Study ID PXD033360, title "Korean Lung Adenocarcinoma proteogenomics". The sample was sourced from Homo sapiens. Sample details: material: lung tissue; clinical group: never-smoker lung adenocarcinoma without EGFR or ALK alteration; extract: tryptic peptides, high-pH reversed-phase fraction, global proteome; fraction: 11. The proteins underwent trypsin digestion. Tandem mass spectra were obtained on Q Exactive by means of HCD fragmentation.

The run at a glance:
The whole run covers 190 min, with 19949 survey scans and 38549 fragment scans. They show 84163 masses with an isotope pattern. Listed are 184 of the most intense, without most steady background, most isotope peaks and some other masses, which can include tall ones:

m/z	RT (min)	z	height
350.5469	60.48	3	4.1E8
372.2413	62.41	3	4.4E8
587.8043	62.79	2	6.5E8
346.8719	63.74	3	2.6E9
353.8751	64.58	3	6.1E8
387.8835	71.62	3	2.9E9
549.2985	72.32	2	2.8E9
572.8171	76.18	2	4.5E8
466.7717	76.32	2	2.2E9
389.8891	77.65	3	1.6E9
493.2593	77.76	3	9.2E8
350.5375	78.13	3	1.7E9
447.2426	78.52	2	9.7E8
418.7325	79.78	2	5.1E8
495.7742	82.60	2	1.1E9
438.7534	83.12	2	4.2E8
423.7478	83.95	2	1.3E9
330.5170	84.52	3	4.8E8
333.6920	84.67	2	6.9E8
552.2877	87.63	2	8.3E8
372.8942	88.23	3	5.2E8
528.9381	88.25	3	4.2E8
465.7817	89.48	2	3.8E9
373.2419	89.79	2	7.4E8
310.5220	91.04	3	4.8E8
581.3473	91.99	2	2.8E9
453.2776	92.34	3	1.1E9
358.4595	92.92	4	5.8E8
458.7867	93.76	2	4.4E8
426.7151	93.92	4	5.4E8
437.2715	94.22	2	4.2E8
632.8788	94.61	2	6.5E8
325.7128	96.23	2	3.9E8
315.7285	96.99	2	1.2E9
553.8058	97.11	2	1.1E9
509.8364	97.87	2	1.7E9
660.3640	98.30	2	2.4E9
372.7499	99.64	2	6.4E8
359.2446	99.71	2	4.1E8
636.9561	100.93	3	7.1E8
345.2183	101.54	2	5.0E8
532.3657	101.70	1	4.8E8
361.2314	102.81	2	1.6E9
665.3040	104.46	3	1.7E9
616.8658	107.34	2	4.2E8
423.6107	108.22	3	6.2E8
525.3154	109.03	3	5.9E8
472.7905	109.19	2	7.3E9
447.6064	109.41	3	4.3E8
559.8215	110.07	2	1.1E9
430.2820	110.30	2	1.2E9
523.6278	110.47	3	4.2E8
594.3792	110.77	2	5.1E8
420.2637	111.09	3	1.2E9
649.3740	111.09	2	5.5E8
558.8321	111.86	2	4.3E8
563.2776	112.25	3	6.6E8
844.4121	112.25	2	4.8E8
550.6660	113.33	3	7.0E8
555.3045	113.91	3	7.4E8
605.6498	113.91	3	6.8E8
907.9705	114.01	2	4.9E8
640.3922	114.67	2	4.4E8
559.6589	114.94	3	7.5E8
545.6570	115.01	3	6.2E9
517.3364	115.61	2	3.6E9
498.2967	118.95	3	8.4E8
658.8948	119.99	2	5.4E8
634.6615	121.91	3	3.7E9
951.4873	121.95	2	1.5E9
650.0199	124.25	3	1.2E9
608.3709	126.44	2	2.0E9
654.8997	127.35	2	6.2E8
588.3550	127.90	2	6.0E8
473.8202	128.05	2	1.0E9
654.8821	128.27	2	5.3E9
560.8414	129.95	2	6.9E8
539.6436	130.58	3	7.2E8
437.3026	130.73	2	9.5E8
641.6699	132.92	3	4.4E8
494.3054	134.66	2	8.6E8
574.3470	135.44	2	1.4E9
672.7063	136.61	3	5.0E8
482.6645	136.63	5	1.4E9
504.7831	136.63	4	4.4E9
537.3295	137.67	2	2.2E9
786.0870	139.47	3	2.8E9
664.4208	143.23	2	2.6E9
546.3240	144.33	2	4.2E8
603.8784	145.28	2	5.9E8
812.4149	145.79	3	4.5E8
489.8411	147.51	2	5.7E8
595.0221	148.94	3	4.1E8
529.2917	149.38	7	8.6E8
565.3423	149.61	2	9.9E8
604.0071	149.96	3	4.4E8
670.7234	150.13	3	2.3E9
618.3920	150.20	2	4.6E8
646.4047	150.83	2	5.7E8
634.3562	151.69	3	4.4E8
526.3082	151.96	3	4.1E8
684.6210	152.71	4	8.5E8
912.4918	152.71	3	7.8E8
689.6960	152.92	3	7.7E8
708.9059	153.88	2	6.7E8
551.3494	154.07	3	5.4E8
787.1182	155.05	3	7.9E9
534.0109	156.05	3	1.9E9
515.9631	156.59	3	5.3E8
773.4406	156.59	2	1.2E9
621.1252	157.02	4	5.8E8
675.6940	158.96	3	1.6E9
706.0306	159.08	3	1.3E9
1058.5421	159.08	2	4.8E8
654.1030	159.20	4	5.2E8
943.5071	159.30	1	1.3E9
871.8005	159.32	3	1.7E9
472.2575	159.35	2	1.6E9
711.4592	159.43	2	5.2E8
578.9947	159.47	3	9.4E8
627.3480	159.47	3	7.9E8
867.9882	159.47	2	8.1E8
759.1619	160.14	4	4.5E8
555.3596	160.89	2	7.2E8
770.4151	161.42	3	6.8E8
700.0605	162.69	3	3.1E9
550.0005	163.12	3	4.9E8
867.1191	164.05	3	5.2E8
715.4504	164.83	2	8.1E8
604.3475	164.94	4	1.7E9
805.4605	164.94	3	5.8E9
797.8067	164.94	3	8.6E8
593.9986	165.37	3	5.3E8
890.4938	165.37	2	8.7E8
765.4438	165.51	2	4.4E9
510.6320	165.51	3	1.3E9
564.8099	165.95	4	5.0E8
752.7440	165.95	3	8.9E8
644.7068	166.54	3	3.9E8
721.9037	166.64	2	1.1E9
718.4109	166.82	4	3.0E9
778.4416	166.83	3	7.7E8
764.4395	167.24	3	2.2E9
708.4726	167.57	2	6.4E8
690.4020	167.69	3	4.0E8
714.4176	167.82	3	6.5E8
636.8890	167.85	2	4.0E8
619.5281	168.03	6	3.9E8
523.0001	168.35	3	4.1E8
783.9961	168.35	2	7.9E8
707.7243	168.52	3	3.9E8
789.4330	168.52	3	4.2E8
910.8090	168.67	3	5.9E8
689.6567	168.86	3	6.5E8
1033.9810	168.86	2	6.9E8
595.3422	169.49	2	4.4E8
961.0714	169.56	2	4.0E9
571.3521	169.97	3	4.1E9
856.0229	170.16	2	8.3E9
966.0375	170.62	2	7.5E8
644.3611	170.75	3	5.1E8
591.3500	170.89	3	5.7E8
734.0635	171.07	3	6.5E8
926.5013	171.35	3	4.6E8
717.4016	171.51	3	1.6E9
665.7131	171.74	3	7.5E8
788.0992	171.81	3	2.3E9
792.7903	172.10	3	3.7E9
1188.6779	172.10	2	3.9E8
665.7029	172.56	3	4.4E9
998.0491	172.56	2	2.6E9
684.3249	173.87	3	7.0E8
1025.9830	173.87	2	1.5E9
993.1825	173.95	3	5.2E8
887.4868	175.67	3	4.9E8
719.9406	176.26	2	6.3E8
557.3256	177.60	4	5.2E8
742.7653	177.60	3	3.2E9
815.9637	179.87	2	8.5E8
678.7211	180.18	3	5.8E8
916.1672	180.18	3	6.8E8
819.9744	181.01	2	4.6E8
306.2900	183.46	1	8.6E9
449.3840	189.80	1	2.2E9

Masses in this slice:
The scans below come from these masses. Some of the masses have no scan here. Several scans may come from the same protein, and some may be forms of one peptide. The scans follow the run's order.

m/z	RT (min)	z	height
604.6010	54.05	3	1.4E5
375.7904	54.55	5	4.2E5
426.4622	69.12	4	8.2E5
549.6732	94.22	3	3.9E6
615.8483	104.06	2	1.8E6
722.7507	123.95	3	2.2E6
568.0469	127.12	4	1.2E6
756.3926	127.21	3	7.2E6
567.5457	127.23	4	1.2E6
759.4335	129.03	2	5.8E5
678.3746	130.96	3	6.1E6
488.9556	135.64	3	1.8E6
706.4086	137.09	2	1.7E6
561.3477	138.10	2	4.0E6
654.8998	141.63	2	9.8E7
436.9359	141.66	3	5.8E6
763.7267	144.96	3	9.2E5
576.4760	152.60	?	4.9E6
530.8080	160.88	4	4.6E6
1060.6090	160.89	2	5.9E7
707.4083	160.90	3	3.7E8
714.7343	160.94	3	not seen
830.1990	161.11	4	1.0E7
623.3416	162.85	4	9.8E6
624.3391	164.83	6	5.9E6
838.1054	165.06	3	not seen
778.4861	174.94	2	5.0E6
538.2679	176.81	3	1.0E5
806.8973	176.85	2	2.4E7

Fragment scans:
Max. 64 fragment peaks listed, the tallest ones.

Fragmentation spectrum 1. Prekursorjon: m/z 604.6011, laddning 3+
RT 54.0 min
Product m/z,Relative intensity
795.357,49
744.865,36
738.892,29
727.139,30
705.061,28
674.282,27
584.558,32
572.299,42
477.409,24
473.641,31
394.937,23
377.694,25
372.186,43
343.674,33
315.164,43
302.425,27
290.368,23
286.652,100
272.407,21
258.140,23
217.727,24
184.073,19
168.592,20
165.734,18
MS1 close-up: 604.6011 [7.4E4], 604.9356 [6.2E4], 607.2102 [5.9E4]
Possible sequences:
  [TMT6plex]-GGGGGGGGGGGC[Carbamidomethyl]SGSGSSASR (possible, 60%)
  something else (possible, 40%)
Peak identities:
m/z 795.357: y9
m/z 572.299: b6

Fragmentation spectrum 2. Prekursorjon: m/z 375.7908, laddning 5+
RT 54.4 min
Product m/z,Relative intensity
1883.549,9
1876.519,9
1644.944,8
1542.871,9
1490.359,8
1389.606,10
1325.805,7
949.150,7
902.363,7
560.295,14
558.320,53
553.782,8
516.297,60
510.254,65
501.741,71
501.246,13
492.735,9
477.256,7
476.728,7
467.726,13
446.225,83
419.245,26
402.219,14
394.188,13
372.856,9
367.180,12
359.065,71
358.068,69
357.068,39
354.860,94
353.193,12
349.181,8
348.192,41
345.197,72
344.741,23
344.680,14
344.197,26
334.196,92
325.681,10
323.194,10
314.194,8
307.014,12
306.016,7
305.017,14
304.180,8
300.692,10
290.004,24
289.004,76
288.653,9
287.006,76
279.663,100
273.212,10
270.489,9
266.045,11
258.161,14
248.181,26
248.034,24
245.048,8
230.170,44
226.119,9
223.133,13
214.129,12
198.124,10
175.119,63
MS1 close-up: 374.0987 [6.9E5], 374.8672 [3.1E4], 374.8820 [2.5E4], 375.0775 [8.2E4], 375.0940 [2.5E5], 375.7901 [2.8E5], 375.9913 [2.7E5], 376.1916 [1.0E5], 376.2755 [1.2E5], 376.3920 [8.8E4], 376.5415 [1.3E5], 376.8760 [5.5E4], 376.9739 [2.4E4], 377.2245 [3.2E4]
Possible sequences:
  [TMT6plex]-DGRHPQGEQM[Oxidation]YRR (confident, 98%)
Peak identities:
m/z 175.119: y1
m/z 394.188: y9(3+)
m/z 345.197: b1
m/z 402.219: b2
m/z 558.320: b3
m/z 279.663: b3(2+)
m/z 348.192: b4(2+)
m/z 553.782: b8(2+)
m/z 314.194: y2-NH3
m/z 477.256: y3-NH3
m/z 230.170: tag ion

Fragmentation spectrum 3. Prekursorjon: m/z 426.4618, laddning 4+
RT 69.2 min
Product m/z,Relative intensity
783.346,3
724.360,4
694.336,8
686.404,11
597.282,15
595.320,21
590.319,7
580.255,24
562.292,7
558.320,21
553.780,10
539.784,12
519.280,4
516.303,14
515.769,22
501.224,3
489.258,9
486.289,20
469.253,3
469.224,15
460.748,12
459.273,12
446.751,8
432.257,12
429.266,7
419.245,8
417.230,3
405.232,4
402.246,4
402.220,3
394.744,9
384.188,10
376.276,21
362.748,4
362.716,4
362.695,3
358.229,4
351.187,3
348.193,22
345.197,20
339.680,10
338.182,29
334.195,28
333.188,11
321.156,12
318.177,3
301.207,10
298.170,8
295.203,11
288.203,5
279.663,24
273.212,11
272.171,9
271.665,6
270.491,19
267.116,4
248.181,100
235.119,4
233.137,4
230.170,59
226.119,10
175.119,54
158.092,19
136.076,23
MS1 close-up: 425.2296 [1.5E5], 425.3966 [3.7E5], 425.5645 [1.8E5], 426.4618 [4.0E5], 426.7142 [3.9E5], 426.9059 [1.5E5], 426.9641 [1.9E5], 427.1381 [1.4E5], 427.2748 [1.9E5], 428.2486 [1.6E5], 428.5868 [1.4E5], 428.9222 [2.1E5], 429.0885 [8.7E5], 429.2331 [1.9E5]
Against scan 2, this peptide measures about 172.10 Da lighter. Recurring here: that scan's b1, b2, b3, b3(2+), b4(2+), b8(2+) and y1.
Possible sequences:
  [TMT6plex]-DGRHPQGEQMYR (confident, 99%)
Peak identities:
m/z 175.119: y1
m/z 338.182: y2
m/z 469.224: y3
m/z 597.282: y4
m/z 783.346: y6
m/z 345.197: b1
m/z 402.220: b2
m/z 558.320: b3
m/z 279.663: b3(2+)
m/z 348.193: b4(2+)
m/z 460.748: b6(2+)
m/z 489.258: b7(2+)
m/z 553.780: b8(2+)
m/z 158.092: y1-NH3
m/z 321.156: y2-NH3
m/z 580.255: y4-NH3
m/z 339.680: b4-NH3(2+)
m/z 351.187: GRH internal
m/z 519.280: RHPQ internal
m/z 136.076: imm Y
m/z 230.170: tag ion

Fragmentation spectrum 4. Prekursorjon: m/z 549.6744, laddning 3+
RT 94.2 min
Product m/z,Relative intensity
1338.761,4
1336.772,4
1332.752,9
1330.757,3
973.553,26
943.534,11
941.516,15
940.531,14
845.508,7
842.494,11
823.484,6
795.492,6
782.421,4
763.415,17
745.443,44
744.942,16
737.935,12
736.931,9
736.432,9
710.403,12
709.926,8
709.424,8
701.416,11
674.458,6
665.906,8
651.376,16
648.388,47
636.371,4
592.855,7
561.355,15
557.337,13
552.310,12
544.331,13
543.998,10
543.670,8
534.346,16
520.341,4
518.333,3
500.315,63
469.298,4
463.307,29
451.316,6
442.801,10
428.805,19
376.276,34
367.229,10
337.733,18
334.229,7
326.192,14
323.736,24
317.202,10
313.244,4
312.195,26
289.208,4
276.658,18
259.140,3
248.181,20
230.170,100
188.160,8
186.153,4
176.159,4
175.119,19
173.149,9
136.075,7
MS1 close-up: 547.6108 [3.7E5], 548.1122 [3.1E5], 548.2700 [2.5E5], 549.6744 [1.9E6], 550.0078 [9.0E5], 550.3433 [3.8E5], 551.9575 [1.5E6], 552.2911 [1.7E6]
Possible sequences:
  [TMT6plex]-SK[TMT6plex]PLDNASK[TMT6plex] (confident, 99%)
Peak identities:
m/z 376.276: y1
m/z 463.307: y2
m/z 534.346: y3
m/z 648.388: y4
m/z 763.415: y5
m/z 973.553: y7
m/z 665.906: y8(2+)
m/z 317.202: b1
m/z 674.458: b2
m/z 337.733: b2(2+)
m/z 442.801: b4(2+)
m/z 500.315: b5(2+)
m/z 557.337: b6(2+)
m/z 592.855: b7(2+)
m/z 636.371: b8(2+)
m/z 289.208: a1
m/z 543.670: p-H2O(3+)
m/z 543.998: p-NH3(3+)
m/z 230.170: tag ion
m/z 544.331: p-NH3(3+) M+1

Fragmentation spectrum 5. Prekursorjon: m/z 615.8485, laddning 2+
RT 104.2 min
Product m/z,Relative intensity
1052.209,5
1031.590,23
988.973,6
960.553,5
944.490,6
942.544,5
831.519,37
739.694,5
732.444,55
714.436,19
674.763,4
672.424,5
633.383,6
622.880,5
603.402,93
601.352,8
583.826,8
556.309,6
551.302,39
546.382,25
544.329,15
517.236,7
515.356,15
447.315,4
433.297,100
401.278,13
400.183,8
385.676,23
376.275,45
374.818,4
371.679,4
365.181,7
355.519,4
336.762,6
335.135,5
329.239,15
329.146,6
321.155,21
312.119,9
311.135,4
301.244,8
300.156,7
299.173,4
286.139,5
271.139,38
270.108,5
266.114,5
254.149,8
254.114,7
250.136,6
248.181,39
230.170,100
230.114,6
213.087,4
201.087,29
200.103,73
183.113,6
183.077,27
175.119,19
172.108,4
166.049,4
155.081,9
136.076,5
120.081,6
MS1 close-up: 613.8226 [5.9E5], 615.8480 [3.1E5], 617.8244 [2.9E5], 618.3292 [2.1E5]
Possible sequences:
  AQAEVEGLGK[TMT6plex] (confident, 99%)
Peak identities:
m/z 376.275: y1
m/z 433.297: y2
m/z 546.382: y3
m/z 603.402: y4
m/z 732.444: y5
m/z 831.519: y6
m/z 960.553: y7
m/z 1031.590: y8
m/z 200.103: b2
m/z 271.139: b3
m/z 400.183: b4
m/z 714.436: y5-H2O
m/z 942.544: y7-H2O
m/z 183.077: b2-NH3
m/z 254.114: b3-NH3
m/z 172.108: a2
m/z 201.087: AE internal
m/z 286.139: VEG internal
m/z 300.156: AEV internal
m/z 311.135: QAE-H2O internal
m/z 329.146: QAE internal
m/z 230.170: tag ion

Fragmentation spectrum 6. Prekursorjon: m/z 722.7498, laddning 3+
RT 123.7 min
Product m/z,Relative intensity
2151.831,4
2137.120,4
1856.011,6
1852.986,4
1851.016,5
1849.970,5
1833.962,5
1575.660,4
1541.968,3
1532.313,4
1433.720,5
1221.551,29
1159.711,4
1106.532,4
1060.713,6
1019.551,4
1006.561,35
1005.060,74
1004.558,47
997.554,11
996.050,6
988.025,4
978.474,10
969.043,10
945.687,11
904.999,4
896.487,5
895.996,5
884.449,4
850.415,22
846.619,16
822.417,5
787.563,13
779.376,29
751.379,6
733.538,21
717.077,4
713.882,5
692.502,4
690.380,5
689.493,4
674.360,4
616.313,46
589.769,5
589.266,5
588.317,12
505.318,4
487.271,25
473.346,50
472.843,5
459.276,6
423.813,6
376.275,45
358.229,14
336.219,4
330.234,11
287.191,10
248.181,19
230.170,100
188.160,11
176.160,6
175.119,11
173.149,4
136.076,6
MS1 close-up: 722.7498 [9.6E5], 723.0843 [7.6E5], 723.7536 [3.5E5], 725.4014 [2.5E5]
Possible sequences:
  [TMT6plex]-GAEEYAQQDVLK[TMT6plex]K[TMT6plex] (confident, 99%)
Peak identities:
m/z 376.275: y1
m/z 733.538: y2
m/z 846.619: y3
m/z 423.813: y3(2+)
m/z 945.687: y4
m/z 473.346: y4(2+)
m/z 1060.713: y5
m/z 287.191: b1
m/z 358.229: b2
m/z 487.271: b3
m/z 616.313: b4
m/z 779.376: b5
m/z 850.415: b6
m/z 978.474: b7
m/z 1106.532: b8
m/z 1221.551: b9
m/z 1433.720: b11
m/z 895.996: b12(2+)
m/z 330.234: a2
m/z 459.276: a3
m/z 588.317: a4
m/z 751.379: a5
m/z 822.417: a6
m/z 717.077: p-NH3(3+)
m/z 136.076: imm Y
m/z 230.170: tag ion

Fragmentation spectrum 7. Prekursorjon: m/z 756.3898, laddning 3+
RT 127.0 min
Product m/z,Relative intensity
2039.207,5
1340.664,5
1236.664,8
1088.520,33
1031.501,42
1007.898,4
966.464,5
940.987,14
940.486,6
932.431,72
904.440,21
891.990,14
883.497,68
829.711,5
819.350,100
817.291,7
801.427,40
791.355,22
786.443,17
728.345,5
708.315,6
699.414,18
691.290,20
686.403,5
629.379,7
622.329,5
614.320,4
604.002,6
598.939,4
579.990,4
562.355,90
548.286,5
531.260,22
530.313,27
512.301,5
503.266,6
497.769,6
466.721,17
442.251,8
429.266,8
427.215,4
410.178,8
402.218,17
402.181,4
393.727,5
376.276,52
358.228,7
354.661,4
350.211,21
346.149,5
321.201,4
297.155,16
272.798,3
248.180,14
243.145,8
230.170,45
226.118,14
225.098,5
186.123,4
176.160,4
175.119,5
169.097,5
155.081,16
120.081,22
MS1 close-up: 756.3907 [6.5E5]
Possible sequences:
  [TMT6plex]-GDEC[Carbamidomethyl]QLVGPAQPSHWK[TMT6plex] (confident, 99%)
Peak identities:
m/z 376.276: y1
m/z 562.355: y2
m/z 699.414: y3
m/z 350.211: y3(2+)
m/z 786.443: y4
m/z 393.727: y4(2+)
m/z 883.497: y5
m/z 442.251: y5(2+)
m/z 1236.664: y9
m/z 402.218: b2
m/z 531.260: b3
m/z 691.290: b4
m/z 819.350: b5
m/z 932.431: b6
m/z 1031.501: b7
m/z 1088.520: b8
m/z 497.769: y6-NH3(2+)
m/z 503.266: a3
m/z 791.355: a5
m/z 904.440: a6
m/z 155.081: GP internal
m/z 169.097: PA internal
m/z 225.098: SH internal
m/z 226.118: QP internal
m/z 297.155: PAQ internal
m/z 402.181: C[Carbamidomethyl]QL internal
m/z 230.170: tag ion

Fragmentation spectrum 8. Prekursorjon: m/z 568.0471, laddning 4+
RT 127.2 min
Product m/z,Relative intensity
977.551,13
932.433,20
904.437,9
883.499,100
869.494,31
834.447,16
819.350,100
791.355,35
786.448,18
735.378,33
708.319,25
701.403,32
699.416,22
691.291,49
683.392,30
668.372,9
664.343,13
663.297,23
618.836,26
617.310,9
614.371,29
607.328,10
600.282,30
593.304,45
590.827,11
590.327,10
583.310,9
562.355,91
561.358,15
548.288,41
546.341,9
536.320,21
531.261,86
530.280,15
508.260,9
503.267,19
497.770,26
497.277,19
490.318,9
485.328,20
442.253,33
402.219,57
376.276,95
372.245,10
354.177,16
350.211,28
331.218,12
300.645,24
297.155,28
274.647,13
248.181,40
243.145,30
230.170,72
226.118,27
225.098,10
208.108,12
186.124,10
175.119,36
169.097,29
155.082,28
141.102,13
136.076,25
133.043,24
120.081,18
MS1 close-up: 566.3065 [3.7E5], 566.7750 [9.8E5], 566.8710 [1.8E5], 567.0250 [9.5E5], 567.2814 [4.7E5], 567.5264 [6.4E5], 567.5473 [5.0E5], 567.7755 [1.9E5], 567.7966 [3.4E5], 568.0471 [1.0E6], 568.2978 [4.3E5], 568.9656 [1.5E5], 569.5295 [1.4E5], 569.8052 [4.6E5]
Possible sequences:
  [TMT6plex]-GDEC[Carbamidomethyl]QLVGPAQPSHWK[TMT6plex] with an M+2 precursor (confident, 99%)
Peak identities:
m/z 376.276: y1
m/z 562.355: y2
m/z 699.416: y3
m/z 350.211: y3(2+)
m/z 786.448: y4
m/z 883.499: y5
m/z 442.253: y5(2+)
m/z 590.327: y8(2+)
m/z 618.836: y9(2+)
m/z 668.372: y10(2+)
m/z 402.219: b2
m/z 531.261: b3
m/z 691.291: b4
m/z 819.350: b5
m/z 932.433: b6
m/z 497.277: y6-H2O(2+)
m/z 497.770: y6-NH3(2+)
m/z 503.267: a3
m/z 663.297: a4
m/z 791.355: a5
m/z 904.437: a6
m/z 141.102: PA-CO internal
m/z 155.082: GP internal
m/z 169.097: PA internal
m/z 225.098: SH internal
m/z 226.118: QP internal
m/z 297.155: PAQ internal
m/z 354.177: GPAQ internal
m/z 133.043: imm C(cam)
m/z 230.170: tag ion
m/z 590.827: y8(2+) M+1

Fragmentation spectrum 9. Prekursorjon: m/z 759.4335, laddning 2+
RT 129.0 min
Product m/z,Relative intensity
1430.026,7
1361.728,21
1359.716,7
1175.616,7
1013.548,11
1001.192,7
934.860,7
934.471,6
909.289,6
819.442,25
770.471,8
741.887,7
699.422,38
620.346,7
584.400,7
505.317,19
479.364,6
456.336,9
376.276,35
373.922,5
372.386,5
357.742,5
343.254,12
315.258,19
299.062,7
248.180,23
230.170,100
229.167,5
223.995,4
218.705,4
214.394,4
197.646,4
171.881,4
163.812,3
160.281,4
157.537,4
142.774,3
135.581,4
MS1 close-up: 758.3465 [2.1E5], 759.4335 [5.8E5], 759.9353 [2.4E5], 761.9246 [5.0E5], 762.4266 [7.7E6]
Possible sequences:
  [TMT6plex]-LLQDAQDEK[TMT6plex] (confident, 99%)
Peak identities:
m/z 376.276: y1
m/z 505.317: y2
m/z 620.346: y3
m/z 819.442: y5
m/z 934.471: y6
m/z 1175.616: y8
m/z 343.254: b1
m/z 456.336: b2
m/z 584.400: b3
m/z 699.422: b4
m/z 770.471: b5
m/z 1013.548: b7
m/z 315.258: a1
m/z 230.170: tag ion

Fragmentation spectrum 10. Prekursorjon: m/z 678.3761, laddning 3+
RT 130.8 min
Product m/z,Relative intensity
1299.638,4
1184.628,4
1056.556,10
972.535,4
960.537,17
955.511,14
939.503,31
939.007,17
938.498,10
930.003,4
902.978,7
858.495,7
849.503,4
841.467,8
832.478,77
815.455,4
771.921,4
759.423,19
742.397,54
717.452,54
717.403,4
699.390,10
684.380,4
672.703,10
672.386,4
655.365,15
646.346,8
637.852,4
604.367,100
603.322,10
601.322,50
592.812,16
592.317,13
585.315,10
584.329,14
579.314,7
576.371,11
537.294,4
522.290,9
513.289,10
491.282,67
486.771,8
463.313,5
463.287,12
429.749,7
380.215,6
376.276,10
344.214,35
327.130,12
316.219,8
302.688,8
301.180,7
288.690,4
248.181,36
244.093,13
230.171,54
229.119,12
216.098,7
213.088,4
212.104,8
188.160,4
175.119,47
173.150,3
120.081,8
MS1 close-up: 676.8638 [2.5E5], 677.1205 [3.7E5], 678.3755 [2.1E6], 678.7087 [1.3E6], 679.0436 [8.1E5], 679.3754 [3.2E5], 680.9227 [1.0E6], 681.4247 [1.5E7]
Possible sequences:
  [TMT6plex]-NFILDQTNVSAAAQRR (confident, 99%)
Peak identities:
m/z 175.119: y1
m/z 301.180: y5(2+)
m/z 672.386: y6
m/z 759.423: y7
m/z 380.215: y7(2+)
m/z 858.495: y8
m/z 429.749: y8(2+)
m/z 972.535: y9
m/z 486.771: y9(2+)
m/z 537.294: y10(2+)
m/z 601.322: y11(2+)
m/z 771.921: y14(2+)
m/z 344.214: b1
m/z 491.282: b2
m/z 604.367: b3
m/z 717.452: b4
m/z 832.478: b5
m/z 960.537: b6
m/z 930.003: b15(2+)
m/z 513.289: y4-NH3
m/z 584.329: y5-NH3
m/z 655.365: y6-NH3
m/z 742.397: y7-NH3
m/z 841.467: y8-NH3
m/z 955.511: y9-NH3
m/z 1056.556: y10-NH3
m/z 592.317: y11-H2O(2+)
m/z 592.812: y11-NH3(2+)
m/z 1299.638: y12-NH3
m/z 815.455: b5-NH3
m/z 316.219: a1
m/z 463.287: a2
m/z 576.371: a3
m/z 672.703: p-NH3(3+)
m/z 216.098: TN internal
m/z 229.119: LD internal
m/z 244.093: DQ internal
m/z 120.081: imm F
m/z 230.171: tag ion

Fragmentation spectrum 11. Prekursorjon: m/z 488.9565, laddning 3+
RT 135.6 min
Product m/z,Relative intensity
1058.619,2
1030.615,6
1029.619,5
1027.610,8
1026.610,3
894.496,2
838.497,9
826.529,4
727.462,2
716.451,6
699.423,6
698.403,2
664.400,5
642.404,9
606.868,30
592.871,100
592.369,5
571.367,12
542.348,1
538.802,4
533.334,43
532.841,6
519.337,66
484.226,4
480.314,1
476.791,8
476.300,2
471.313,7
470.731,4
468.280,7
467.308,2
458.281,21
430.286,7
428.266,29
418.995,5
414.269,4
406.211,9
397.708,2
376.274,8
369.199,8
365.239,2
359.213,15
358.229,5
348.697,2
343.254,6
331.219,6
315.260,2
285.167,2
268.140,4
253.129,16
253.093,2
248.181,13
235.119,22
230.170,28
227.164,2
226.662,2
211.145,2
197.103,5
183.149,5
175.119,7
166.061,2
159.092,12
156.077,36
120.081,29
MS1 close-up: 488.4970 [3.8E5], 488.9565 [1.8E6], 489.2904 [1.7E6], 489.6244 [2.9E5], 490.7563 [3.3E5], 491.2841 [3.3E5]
Possible sequences:
  [TMT6plex]-EVLAGRPLFPH (confident, 99%)
Peak identities:
m/z 156.077: y1
m/z 253.129: y2
m/z 894.496: y8
m/z 359.213: b1
m/z 458.281: b2
m/z 571.367: b3
m/z 642.404: b4
m/z 699.423: b5
m/z 428.266: b6(2+)
m/z 476.791: b7(2+)
m/z 533.334: b8(2+)
m/z 606.868: b9(2+)
m/z 235.119: y2-H2O
m/z 838.497: b6-NH3
m/z 468.280: b7-NH3(2+)
m/z 331.219: a1
m/z 430.286: a2
m/z 183.149: PL-CO internal
m/z 211.145: PL internal
m/z 285.167: AGR internal
m/z 120.081: imm F
m/z 230.170: tag ion

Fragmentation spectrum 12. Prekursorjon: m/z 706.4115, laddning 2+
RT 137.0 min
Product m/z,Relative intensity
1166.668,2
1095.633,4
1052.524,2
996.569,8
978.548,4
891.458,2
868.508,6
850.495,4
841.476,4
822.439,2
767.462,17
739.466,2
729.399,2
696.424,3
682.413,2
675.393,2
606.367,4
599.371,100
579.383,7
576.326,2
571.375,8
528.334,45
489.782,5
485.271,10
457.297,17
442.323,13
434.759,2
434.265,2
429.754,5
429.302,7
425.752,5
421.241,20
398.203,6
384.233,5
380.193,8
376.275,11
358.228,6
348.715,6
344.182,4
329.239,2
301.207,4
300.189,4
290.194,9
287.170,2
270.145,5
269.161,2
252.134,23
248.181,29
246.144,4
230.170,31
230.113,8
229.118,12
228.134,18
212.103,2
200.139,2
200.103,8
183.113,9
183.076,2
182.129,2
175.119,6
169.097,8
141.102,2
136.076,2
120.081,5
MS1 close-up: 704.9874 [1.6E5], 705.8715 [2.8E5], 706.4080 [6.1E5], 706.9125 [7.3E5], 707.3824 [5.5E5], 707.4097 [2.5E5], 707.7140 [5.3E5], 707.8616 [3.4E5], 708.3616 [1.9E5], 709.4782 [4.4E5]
Possible sequences:
  [TMT6plex]-AGVAAPATQVAQV (confident, 99%)
Peak identities:
m/z 246.144: y2
m/z 301.207: b1
m/z 358.228: b2
m/z 457.297: b3
m/z 528.334: b4
m/z 599.371: b5
m/z 696.424: b6
m/z 767.462: b7
m/z 868.508: b8
m/z 996.569: b9
m/z 1095.633: b10
m/z 1166.668: b11
m/z 228.134: y2-H2O
m/z 229.118: y2-NH3
m/z 850.495: b8-H2O
m/z 978.548: b9-H2O
m/z 429.302: a3
m/z 571.375: a5
m/z 739.466: a7
m/z 141.102: AP-CO internal
m/z 169.097: AP internal
m/z 200.103: AQ internal
m/z 212.103: TQ-H2O internal
m/z 230.113: TQ internal
m/z 252.134: PAT-H2O internal
m/z 270.145: PAT internal
m/z 398.203: PATQ internal
m/z 230.170: tag ion

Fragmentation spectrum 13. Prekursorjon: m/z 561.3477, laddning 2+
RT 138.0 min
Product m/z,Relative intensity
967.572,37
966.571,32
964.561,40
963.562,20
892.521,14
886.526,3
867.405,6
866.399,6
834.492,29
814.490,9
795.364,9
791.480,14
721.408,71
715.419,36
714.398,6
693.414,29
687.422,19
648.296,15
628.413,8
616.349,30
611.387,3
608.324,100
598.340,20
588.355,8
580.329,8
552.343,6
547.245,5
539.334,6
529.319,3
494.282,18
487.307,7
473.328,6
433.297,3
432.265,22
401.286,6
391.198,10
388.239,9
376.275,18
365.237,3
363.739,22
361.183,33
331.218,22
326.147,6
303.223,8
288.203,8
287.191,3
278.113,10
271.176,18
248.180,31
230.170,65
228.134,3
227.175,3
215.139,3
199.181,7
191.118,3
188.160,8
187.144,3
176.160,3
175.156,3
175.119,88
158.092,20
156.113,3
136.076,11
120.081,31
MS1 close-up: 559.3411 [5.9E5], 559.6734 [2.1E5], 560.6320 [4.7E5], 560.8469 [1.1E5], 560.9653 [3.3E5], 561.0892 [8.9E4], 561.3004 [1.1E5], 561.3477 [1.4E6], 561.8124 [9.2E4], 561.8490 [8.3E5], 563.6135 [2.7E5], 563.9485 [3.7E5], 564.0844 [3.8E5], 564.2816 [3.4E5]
Possible sequences:
  [TMT6plex]-TYNIILR (confident, 99%)
Peak identities:
m/z 175.119: y1
m/z 288.203: y2
m/z 401.286: y3
m/z 628.413: y5
m/z 791.480: y6
m/z 331.218: b1
m/z 494.282: b2
m/z 608.324: b3
m/z 721.408: b4
m/z 834.492: b5
m/z 158.092: y1-NH3
m/z 271.176: y2-NH3
m/z 611.387: y5-NH3
m/z 303.223: a1
m/z 580.329: a3
m/z 693.414: a4
m/z 552.343: p-H2O(2+)
m/z 391.198: YNI internal
m/z 136.076: imm Y
m/z 230.170: tag ion

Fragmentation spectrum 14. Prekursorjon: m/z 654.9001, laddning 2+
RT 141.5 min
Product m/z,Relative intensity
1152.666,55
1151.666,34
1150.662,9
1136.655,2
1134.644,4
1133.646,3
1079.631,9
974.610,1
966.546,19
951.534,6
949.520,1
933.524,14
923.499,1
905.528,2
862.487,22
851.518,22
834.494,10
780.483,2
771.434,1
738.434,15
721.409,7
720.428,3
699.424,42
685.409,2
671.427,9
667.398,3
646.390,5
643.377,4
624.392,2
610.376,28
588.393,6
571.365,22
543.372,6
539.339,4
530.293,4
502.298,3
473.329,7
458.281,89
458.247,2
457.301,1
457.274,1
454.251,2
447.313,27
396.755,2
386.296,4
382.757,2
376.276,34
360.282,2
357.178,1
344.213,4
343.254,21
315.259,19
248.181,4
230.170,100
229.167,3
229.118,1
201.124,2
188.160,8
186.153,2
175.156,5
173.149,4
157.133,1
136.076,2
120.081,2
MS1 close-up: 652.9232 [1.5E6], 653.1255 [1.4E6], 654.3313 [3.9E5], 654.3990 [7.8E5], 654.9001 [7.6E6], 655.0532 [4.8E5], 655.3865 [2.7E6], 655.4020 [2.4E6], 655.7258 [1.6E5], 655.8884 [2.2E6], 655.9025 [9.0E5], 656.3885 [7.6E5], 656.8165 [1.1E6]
Possible sequences:
  [TMT6plex]-LDLQYAK[TMT6plex] (confident, 99%)
Peak identities:
m/z 376.276: y1
m/z 447.313: y2
m/z 610.376: y3
m/z 738.434: y4
m/z 851.518: y5
m/z 966.546: y6
m/z 343.254: b1
m/z 458.281: b2
m/z 571.365: b3
m/z 699.424: b4
m/z 862.487: b5
m/z 933.524: b6
m/z 720.428: y4-H2O
m/z 721.409: y4-NH3
m/z 834.494: y5-NH3
m/z 949.520: y6-NH3
m/z 315.259: a1
m/z 543.372: a3
m/z 671.427: a4
m/z 905.528: a6
m/z 646.390: p-NH3(2+)
m/z 201.124: DL-CO internal
m/z 229.118: DL internal
m/z 357.178: DLQ internal
m/z 136.076: imm Y
m/z 230.170: tag ion

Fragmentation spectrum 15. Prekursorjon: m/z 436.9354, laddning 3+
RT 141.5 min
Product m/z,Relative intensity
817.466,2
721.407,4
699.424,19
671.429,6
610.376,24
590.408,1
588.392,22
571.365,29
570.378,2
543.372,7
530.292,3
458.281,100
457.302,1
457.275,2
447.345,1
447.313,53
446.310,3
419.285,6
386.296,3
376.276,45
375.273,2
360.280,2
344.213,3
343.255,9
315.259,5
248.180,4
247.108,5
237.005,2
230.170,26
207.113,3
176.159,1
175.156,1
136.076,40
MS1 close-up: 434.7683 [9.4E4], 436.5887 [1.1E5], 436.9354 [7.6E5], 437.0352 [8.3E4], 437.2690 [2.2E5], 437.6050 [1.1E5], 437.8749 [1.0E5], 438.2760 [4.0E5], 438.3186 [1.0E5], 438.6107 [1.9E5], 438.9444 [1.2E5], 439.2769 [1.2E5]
The same neutral mass as scan 14, in a different charge state and at about the same time. Shared peaks include that scan's b1, b2, b3, b4, y1, y2 and y3.
Possible sequences:
  [TMT6plex]-LDLQYAK[TMT6plex] (confident, 98%)
Peak identities:
m/z 376.276: y1
m/z 447.313: y2
m/z 610.376: y3
m/z 343.255: b1
m/z 458.281: b2
m/z 571.365: b3
m/z 699.424: b4
m/z 721.407: y4-NH3
m/z 315.259: a1
m/z 543.372: a3
m/z 671.429: a4
m/z 136.076: imm Y
m/z 230.170: tag ion

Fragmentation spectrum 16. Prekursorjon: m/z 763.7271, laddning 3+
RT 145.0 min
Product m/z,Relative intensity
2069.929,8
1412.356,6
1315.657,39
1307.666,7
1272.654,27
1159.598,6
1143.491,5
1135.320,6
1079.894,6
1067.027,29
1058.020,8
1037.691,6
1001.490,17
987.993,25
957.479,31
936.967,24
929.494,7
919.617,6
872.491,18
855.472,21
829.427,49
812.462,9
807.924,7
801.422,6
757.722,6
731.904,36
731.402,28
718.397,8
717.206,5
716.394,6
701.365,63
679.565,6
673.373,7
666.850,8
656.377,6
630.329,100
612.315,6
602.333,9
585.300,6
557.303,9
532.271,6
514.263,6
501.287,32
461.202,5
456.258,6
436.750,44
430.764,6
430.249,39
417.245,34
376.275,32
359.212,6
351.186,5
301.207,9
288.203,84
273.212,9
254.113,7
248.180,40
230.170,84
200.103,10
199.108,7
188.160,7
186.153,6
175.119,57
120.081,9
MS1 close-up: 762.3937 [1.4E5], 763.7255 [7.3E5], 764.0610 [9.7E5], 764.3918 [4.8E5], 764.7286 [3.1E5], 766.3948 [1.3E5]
Possible sequences:
  [TMT6plex]-AQ[Deamidated]AEAQQPTFDALRDELR (confident, 99%)
Peak identities:
m/z 175.119: y1
m/z 288.203: y2
m/z 417.245: y3
m/z 532.271: y4
m/z 872.491: y7
m/z 436.750: y7(2+)
m/z 666.850: y11(2+)
m/z 301.207: b1
m/z 430.249: b2
m/z 501.287: b3
m/z 630.329: b4
m/z 701.365: b5
m/z 829.427: b6
m/z 957.479: b7
m/z 936.967: b15(2+)
m/z 1001.490: b16(2+)
m/z 514.263: y4-H2O
m/z 855.472: y7-NH3
m/z 1315.657: y11-NH3
m/z 612.315: b4-H2O
m/z 273.212: a1
m/z 602.333: a4
m/z 673.373: a5
m/z 929.494: a7
m/z 757.722: p-H2O(3+)
m/z 199.108: PT internal
m/z 200.103: AQ internal
m/z 456.258: DALR internal
m/z 461.202: PTFD internal
m/z 120.081: imm F
m/z 230.170: tag ion

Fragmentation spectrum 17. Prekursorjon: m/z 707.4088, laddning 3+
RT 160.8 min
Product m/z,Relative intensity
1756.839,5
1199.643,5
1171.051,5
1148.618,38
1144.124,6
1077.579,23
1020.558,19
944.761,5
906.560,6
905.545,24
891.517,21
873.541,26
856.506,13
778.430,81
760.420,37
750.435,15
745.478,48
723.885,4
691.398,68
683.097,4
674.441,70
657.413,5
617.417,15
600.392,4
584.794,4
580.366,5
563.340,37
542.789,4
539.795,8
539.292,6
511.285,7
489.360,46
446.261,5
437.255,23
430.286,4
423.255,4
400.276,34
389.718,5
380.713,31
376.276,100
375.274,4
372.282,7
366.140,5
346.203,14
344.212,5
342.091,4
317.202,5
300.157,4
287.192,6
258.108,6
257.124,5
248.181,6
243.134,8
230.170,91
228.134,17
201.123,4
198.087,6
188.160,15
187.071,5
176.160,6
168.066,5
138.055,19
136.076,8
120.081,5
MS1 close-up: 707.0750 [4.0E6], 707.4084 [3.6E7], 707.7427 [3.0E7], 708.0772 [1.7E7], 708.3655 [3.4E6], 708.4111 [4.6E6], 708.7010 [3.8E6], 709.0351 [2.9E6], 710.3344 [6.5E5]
Possible sequences:
  [TMT6plex]-GIYQSLEGAVQAGQLK[TMT6plex] (confident, 99%)
Peak identities:
m/z 376.276: y1
m/z 489.360: y2
m/z 617.417: y3
m/z 674.441: y4
m/z 745.478: y5
m/z 873.541: y6
m/z 287.192: b1
m/z 400.276: b2
m/z 563.340: b3
m/z 691.398: b4
m/z 778.430: b5
m/z 891.517: b6
m/z 1020.558: b7
m/z 1077.579: b8
m/z 1148.618: b9
m/z 600.392: y3-NH3
m/z 657.413: y4-NH3
m/z 856.506: y6-NH3
m/z 760.420: b5-H2O
m/z 372.282: a2
m/z 750.435: a5
m/z 187.071: EG internal
m/z 201.123: SL internal
m/z 228.134: VQ internal
m/z 243.134: LE internal
m/z 257.124: QAG internal
m/z 258.108: EGA internal
m/z 300.157: LEG internal
m/z 136.076: imm Y
m/z 230.170: tag ion

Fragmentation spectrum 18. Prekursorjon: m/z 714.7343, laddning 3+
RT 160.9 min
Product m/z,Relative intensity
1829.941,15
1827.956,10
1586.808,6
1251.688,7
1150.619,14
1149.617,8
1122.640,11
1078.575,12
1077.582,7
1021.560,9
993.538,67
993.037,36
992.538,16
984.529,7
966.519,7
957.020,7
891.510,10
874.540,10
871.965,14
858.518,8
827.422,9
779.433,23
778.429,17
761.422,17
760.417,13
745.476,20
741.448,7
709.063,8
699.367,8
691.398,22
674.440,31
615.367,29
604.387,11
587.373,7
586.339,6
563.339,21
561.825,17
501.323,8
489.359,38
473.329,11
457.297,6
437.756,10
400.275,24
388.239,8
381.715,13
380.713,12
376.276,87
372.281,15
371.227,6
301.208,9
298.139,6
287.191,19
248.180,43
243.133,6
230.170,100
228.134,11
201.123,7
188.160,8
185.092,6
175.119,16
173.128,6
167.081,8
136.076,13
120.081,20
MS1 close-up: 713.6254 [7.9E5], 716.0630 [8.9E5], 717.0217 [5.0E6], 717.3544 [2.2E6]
Possible sequences: no reliable match

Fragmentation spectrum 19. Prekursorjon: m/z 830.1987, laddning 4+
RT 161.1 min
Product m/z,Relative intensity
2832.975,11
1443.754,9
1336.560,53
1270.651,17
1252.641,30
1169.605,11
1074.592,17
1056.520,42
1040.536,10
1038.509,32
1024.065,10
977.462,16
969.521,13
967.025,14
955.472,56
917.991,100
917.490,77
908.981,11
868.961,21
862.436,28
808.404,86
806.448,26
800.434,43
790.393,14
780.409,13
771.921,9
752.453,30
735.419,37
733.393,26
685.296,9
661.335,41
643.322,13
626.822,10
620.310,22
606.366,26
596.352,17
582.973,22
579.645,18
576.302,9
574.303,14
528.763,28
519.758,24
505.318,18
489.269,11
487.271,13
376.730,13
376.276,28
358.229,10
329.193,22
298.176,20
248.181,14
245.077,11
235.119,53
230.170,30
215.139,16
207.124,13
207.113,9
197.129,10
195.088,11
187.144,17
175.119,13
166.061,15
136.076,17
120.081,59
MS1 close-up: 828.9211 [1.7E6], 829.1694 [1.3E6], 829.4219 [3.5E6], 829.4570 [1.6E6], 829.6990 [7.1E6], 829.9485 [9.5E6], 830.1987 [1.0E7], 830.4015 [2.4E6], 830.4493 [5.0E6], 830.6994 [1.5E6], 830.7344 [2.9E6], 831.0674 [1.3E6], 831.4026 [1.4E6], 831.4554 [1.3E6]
Possible sequences:
  [TMT6plex]-QESSFFTLTIVPHGYTEVANIPVARPGR with an M+2 precursor (confident, 99%)
Peak identities:
m/z 175.119: y1
m/z 329.193: y3
m/z 752.453: y7
m/z 376.730: y7(2+)
m/z 771.921: y14(2+)
m/z 800.434: y15(2+)
m/z 868.961: y16(2+)
m/z 579.645: y16(3+)
m/z 917.490: y17(2+)
m/z 967.025: y18(2+)
m/z 358.229: b1
m/z 487.271: b2
m/z 574.303: b3
m/z 661.335: b4
m/z 808.404: b5
m/z 955.472: b6
m/z 1056.520: b7
m/z 1169.605: b8
m/z 1270.651: b9
m/z 735.419: y7-NH3
m/z 908.981: y17-NH3(2+)
m/z 643.322: b4-H2O
m/z 790.393: b5-H2O
m/z 1038.509: b7-H2O
m/z 1252.641: b9-H2O
m/z 780.409: a5
m/z 187.144: TL-CO internal
m/z 195.088: HG internal
m/z 197.129: VP internal
m/z 207.124: PH-CO internal
m/z 215.139: TL internal
m/z 235.119: PH internal
m/z 685.296: PHGYTE internal
m/z 120.081: imm F
m/z 136.076: imm Y
m/z 230.170: tag ion
m/z 917.991: y17(2+) M+1

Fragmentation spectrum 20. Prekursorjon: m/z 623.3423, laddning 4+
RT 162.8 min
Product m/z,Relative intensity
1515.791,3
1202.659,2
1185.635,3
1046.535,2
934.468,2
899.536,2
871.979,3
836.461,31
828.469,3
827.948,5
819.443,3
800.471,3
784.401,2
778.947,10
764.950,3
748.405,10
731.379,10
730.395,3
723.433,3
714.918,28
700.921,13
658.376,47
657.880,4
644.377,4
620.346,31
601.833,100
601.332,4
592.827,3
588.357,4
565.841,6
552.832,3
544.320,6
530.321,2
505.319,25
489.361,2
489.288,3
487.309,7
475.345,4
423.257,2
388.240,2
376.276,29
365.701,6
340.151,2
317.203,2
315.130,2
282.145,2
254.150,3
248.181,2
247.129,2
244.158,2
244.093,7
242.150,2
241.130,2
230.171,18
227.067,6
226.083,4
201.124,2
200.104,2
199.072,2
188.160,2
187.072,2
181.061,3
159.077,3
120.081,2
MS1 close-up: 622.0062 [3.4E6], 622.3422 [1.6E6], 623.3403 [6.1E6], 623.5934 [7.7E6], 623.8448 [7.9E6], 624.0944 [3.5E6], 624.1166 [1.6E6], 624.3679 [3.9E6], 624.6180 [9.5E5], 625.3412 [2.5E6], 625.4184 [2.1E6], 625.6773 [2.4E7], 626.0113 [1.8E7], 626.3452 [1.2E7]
Against scan 9, the neutral mass is about 972.49 Da heavier. The peaks in common include scan 9's y1, y2, y3, y5 and y6.
Possible sequences:
  [TMT6plex]-SATVTRLEDLLQDAQDEK[TMT6plex] (confident, 99%)
Peak identities:
m/z 376.276: y1
m/z 505.319: y2
m/z 620.346: y3
m/z 748.405: y4
m/z 819.443: y5
m/z 934.468: y6
m/z 317.203: b1
m/z 388.240: b2
m/z 489.288: b3
m/z 588.357: b4
m/z 423.257: b6(2+)
m/z 544.320: b8(2+)
m/z 1202.659: b9
m/z 601.833: b9(2+)
m/z 658.376: b10(2+)
m/z 714.918: b11(2+)
m/z 778.947: b12(2+)
m/z 836.461: b13(2+)
m/z 871.979: b14(2+)
m/z 487.309: y2-H2O
m/z 244.158: y2-H2O(2+)
m/z 730.395: y4-H2O
m/z 731.379: y4-NH3
m/z 365.701: y4-H2O(2+)
m/z 1185.635: b9-NH3
m/z 592.827: b9-H2O(2+)
m/z 827.948: b13-NH3(2+)
m/z 159.077: DA-CO internal
m/z 187.072: DA internal
m/z 200.104: AQ internal
m/z 201.124: TV internal
m/z 242.150: LQ internal
m/z 244.093: QD internal
m/z 315.130: QDA internal
m/z 230.171: tag ion

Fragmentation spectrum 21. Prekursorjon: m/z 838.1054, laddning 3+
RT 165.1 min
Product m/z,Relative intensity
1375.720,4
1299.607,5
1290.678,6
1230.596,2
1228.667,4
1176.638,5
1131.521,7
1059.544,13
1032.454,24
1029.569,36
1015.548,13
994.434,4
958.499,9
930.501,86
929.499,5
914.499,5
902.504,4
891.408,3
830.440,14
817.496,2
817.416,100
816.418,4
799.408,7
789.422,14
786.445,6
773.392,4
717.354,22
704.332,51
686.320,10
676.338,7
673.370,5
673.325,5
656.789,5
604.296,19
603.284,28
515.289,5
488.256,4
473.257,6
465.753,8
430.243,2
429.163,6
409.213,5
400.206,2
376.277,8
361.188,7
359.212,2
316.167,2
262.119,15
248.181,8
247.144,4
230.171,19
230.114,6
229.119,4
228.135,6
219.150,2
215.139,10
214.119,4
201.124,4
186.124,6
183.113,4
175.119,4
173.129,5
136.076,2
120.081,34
Possible sequences:
  [TMT6plex]-EEDTILVFNVTQLGTEATM[Oxidation]R (probable, 90%)
Peak identities:
m/z 175.119: y1
m/z 359.212: b1
m/z 488.256: b2
m/z 603.284: b3
m/z 704.332: b4
m/z 817.416: b5
m/z 930.501: b6
m/z 1029.569: b7
m/z 1176.638: b8
m/z 1290.678: b9
m/z 430.243: y4-CH4SO
m/z 717.354: y7-CH4SO
m/z 830.440: y8-CH4SO
m/z 958.499: y9-CH4SO
m/z 1059.544: y10-CH4SO
m/z 686.320: b4-H2O
m/z 799.408: b5-H2O
m/z 676.338: a4
m/z 789.422: a5
m/z 902.504: a6
m/z 173.129: VT-CO internal
m/z 183.113: VT-H2O internal
m/z 186.124: NV-CO internal
m/z 201.124: VT internal
m/z 214.119: NV internal
m/z 215.139: TI internal
m/z 219.150: VF-CO internal
m/z 230.114: TQ internal
m/z 247.144: VF internal
m/z 262.119: FN internal
m/z 361.188: VFN internal
m/z 120.081: imm F
m/z 230.171: tag ion

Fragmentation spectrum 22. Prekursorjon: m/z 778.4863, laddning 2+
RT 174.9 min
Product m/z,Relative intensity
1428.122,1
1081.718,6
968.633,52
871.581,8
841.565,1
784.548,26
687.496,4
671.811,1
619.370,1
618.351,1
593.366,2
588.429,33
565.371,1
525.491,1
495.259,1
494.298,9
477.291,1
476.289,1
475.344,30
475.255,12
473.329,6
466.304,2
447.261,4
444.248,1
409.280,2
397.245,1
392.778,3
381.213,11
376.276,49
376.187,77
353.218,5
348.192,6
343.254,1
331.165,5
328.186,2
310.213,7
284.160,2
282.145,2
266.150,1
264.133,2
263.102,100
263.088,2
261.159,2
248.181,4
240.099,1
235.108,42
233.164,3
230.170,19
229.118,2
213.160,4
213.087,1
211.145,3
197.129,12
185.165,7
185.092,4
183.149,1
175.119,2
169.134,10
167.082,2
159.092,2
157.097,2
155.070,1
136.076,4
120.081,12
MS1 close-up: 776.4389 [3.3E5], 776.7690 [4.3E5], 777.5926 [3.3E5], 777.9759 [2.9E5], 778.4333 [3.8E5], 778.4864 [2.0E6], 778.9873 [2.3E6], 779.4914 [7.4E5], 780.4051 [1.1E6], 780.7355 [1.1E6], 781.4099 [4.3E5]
Possible sequences:
  DFLVIPSPVLVK[TMT6plex] (confident, 99%)
Peak identities:
m/z 376.276: y1
m/z 475.344: y2
m/z 588.429: y3
m/z 687.496: y4
m/z 784.548: y5
m/z 871.581: y6
m/z 968.633: y7
m/z 1081.718: y8
m/z 263.102: b2
m/z 376.187: b3
m/z 475.255: b4
m/z 235.108: a2
m/z 348.192: a3
m/z 447.261: a4
m/z 157.097: PS-CO internal
m/z 167.082: PS-H2O internal
m/z 169.134: PV-CO internal
m/z 183.149: IP-CO internal
m/z 185.092: PS internal
m/z 185.165: LV-CO internal
m/z 197.129: PV internal
m/z 211.145: IP internal
m/z 213.160: LV internal
m/z 233.164: FL-CO internal
m/z 261.159: FL internal
m/z 264.133: PSP-H2O internal
m/z 266.150: SPV-H2O internal
m/z 282.145: PSP internal
m/z 284.160: SPV internal
m/z 310.213: VIP internal
m/z 381.213: PSPV internal
m/z 397.245: VIPS internal
m/z 409.280: PVLV internal
m/z 494.298: PSPVL internal
m/z 593.366: PSPVLV internal
m/z 120.081: imm F
m/z 230.170: tag ion

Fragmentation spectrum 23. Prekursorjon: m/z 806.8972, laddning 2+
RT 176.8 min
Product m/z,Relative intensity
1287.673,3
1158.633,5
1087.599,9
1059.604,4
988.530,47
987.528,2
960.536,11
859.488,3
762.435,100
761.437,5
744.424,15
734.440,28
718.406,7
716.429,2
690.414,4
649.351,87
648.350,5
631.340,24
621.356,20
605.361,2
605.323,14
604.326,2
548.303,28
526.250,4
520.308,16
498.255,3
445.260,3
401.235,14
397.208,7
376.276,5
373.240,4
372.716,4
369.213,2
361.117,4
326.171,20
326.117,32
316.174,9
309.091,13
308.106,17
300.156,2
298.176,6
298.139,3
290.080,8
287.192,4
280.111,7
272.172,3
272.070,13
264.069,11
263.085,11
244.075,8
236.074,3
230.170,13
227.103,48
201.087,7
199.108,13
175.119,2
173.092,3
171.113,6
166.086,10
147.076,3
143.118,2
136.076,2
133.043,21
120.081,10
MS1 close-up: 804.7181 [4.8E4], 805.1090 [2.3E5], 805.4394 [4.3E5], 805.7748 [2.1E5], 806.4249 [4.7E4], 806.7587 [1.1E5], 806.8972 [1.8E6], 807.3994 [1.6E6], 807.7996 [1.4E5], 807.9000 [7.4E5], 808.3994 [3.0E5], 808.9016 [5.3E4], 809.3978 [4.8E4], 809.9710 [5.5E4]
Possible sequences:
  [TMT6plex]-GNFTLPEVAEC[Carbamidomethyl]F (confident, 99%)
Peak identities:
m/z 166.086: y1
m/z 326.117: y2
m/z 287.192: b1
m/z 401.235: b2
m/z 548.303: b3
m/z 649.351: b4
m/z 762.435: b5
m/z 859.488: b6
m/z 988.530: b7
m/z 1087.599: b8
m/z 1158.633: b9
m/z 1287.673: b10
m/z 308.106: y2-H2O
m/z 631.340: b4-H2O
m/z 744.424: b5-H2O
m/z 373.240: a2
m/z 520.308: a3
m/z 621.356: a4
m/z 734.440: a5
m/z 960.536: a7
m/z 1059.604: a8
m/z 143.118: VA-CO internal
m/z 171.113: VA internal
m/z 173.092: AE-CO internal
m/z 199.108: PE-CO internal
m/z 201.087: AE internal
m/z 227.103: PE internal
m/z 272.070: EC[Carbamidomethyl]-H2O internal
m/z 290.080: EC[Carbamidomethyl] internal
m/z 300.156: EVA internal
m/z 326.171: PEV internal
m/z 361.117: AEC[Carbamidomethyl] internal
m/z 397.208: PEVA internal
m/z 526.250: PEVAE internal
m/z 120.081: imm F
m/z 133.043: imm C(cam)
m/z 230.170: tag ion

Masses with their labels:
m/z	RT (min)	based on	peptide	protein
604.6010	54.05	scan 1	[TMT6plex]-GGGGGGGGGGGC[Carbamidomethyl]SGSGSSASR (uncertain)	PI4KA, if the peptide is right
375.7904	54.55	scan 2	[TMT6plex]-DGRHPQGEQM[Oxidation]YRR	PLEC
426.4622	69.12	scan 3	[TMT6plex]-DGRHPQGEQMYR	PLEC
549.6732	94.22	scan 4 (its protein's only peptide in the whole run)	[TMT6plex]-SK[TMT6plex]PLDNASK[TMT6plex]	STXBP3 (rests on one peptide)
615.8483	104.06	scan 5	AQAEVEGLGK[TMT6plex]	PLEC
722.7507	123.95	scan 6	[TMT6plex]-GAEEYAQQDVLK[TMT6plex]K[TMT6plex]	CNP
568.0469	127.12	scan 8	[TMT6plex]-GDEC[Carbamidomethyl]QLVGPAQPSHWK[TMT6plex] with an M+2 precursor	PLEC
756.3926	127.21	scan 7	[TMT6plex]-GDEC[Carbamidomethyl]QLVGPAQPSHWK[TMT6plex]	PLEC
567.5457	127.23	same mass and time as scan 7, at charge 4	[TMT6plex]-GDEC[Carbamidomethyl]QLVGPAQPSHWK[TMT6plex]	PLEC
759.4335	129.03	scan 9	[TMT6plex]-LLQDAQDEK[TMT6plex]	PLEC
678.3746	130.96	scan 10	[TMT6plex]-NFILDQTNVSAAAQRR	HNRNPU
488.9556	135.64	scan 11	[TMT6plex]-EVLAGRPLFPH	HNRNPU
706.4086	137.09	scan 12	[TMT6plex]-AGVAAPATQVAQV	PLEC
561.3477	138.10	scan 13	[TMT6plex]-TYNIILR	PRKG1 (or a close relative)
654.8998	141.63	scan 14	[TMT6plex]-LDLQYAK[TMT6plex]	PLEC
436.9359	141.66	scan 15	[TMT6plex]-LDLQYAK[TMT6plex]	PLEC
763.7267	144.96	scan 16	[TMT6plex]-AQ[Deamidated]AEAQQPTFDALRDELR	PLEC
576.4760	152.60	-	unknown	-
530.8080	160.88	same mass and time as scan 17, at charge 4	[TMT6plex]-GIYQSLEGAVQAGQLK[TMT6plex]	PLEC
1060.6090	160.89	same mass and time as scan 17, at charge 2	[TMT6plex]-GIYQSLEGAVQAGQLK[TMT6plex]	PLEC
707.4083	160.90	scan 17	[TMT6plex]-GIYQSLEGAVQAGQLK[TMT6plex]	PLEC
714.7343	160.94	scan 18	unknown	-
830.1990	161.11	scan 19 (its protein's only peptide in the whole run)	[TMT6plex]-QESSFFTLTIVPHGYTEVANIPVARPGR with an M+2 precursor	VPS13C (rests on one peptide)
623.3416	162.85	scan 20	[TMT6plex]-SATVTRLEDLLQDAQDEK[TMT6plex]	PLEC
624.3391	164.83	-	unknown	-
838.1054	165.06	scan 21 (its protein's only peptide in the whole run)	[TMT6plex]-EEDTILVFNVTQLGTEATM[Oxidation]R	VPS13C (rests on one peptide)
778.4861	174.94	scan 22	DFLVIPSPVLVK[TMT6plex]	PI4KA
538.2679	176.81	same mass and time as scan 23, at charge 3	[TMT6plex]-GNFTLPEVAEC[Carbamidomethyl]F	HNRNPU
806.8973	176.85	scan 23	[TMT6plex]-GNFTLPEVAEC[Carbamidomethyl]F	HNRNPU

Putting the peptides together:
- Scans 2, 3, 5, 7, 8, 9, 12, 14, 15, 16, 17 and 20: 10 peptides of Plectin (PLEC, Q15149). These scans cover residues 478-493, 598-610, 631-643, 734-740, 891-908, 962-977, 1166-1175 and 1274-1291 of its 4684 residues.
- Scans 10, 11 and 23: 3 peptides of Heterogeneous nuclear ribonucleoprotein U (HNRNPU, Q00839). These scans cover residues 437-447, 576-591 and 638-649 of its 825 residues.
- Scans 19 and 21: 2 peptides of Intermembrane lipid transfer protein VPS13C (VPS13C, Q709C8). These scans cover residues 930-949 and 2483-2510 of its 3753 residues.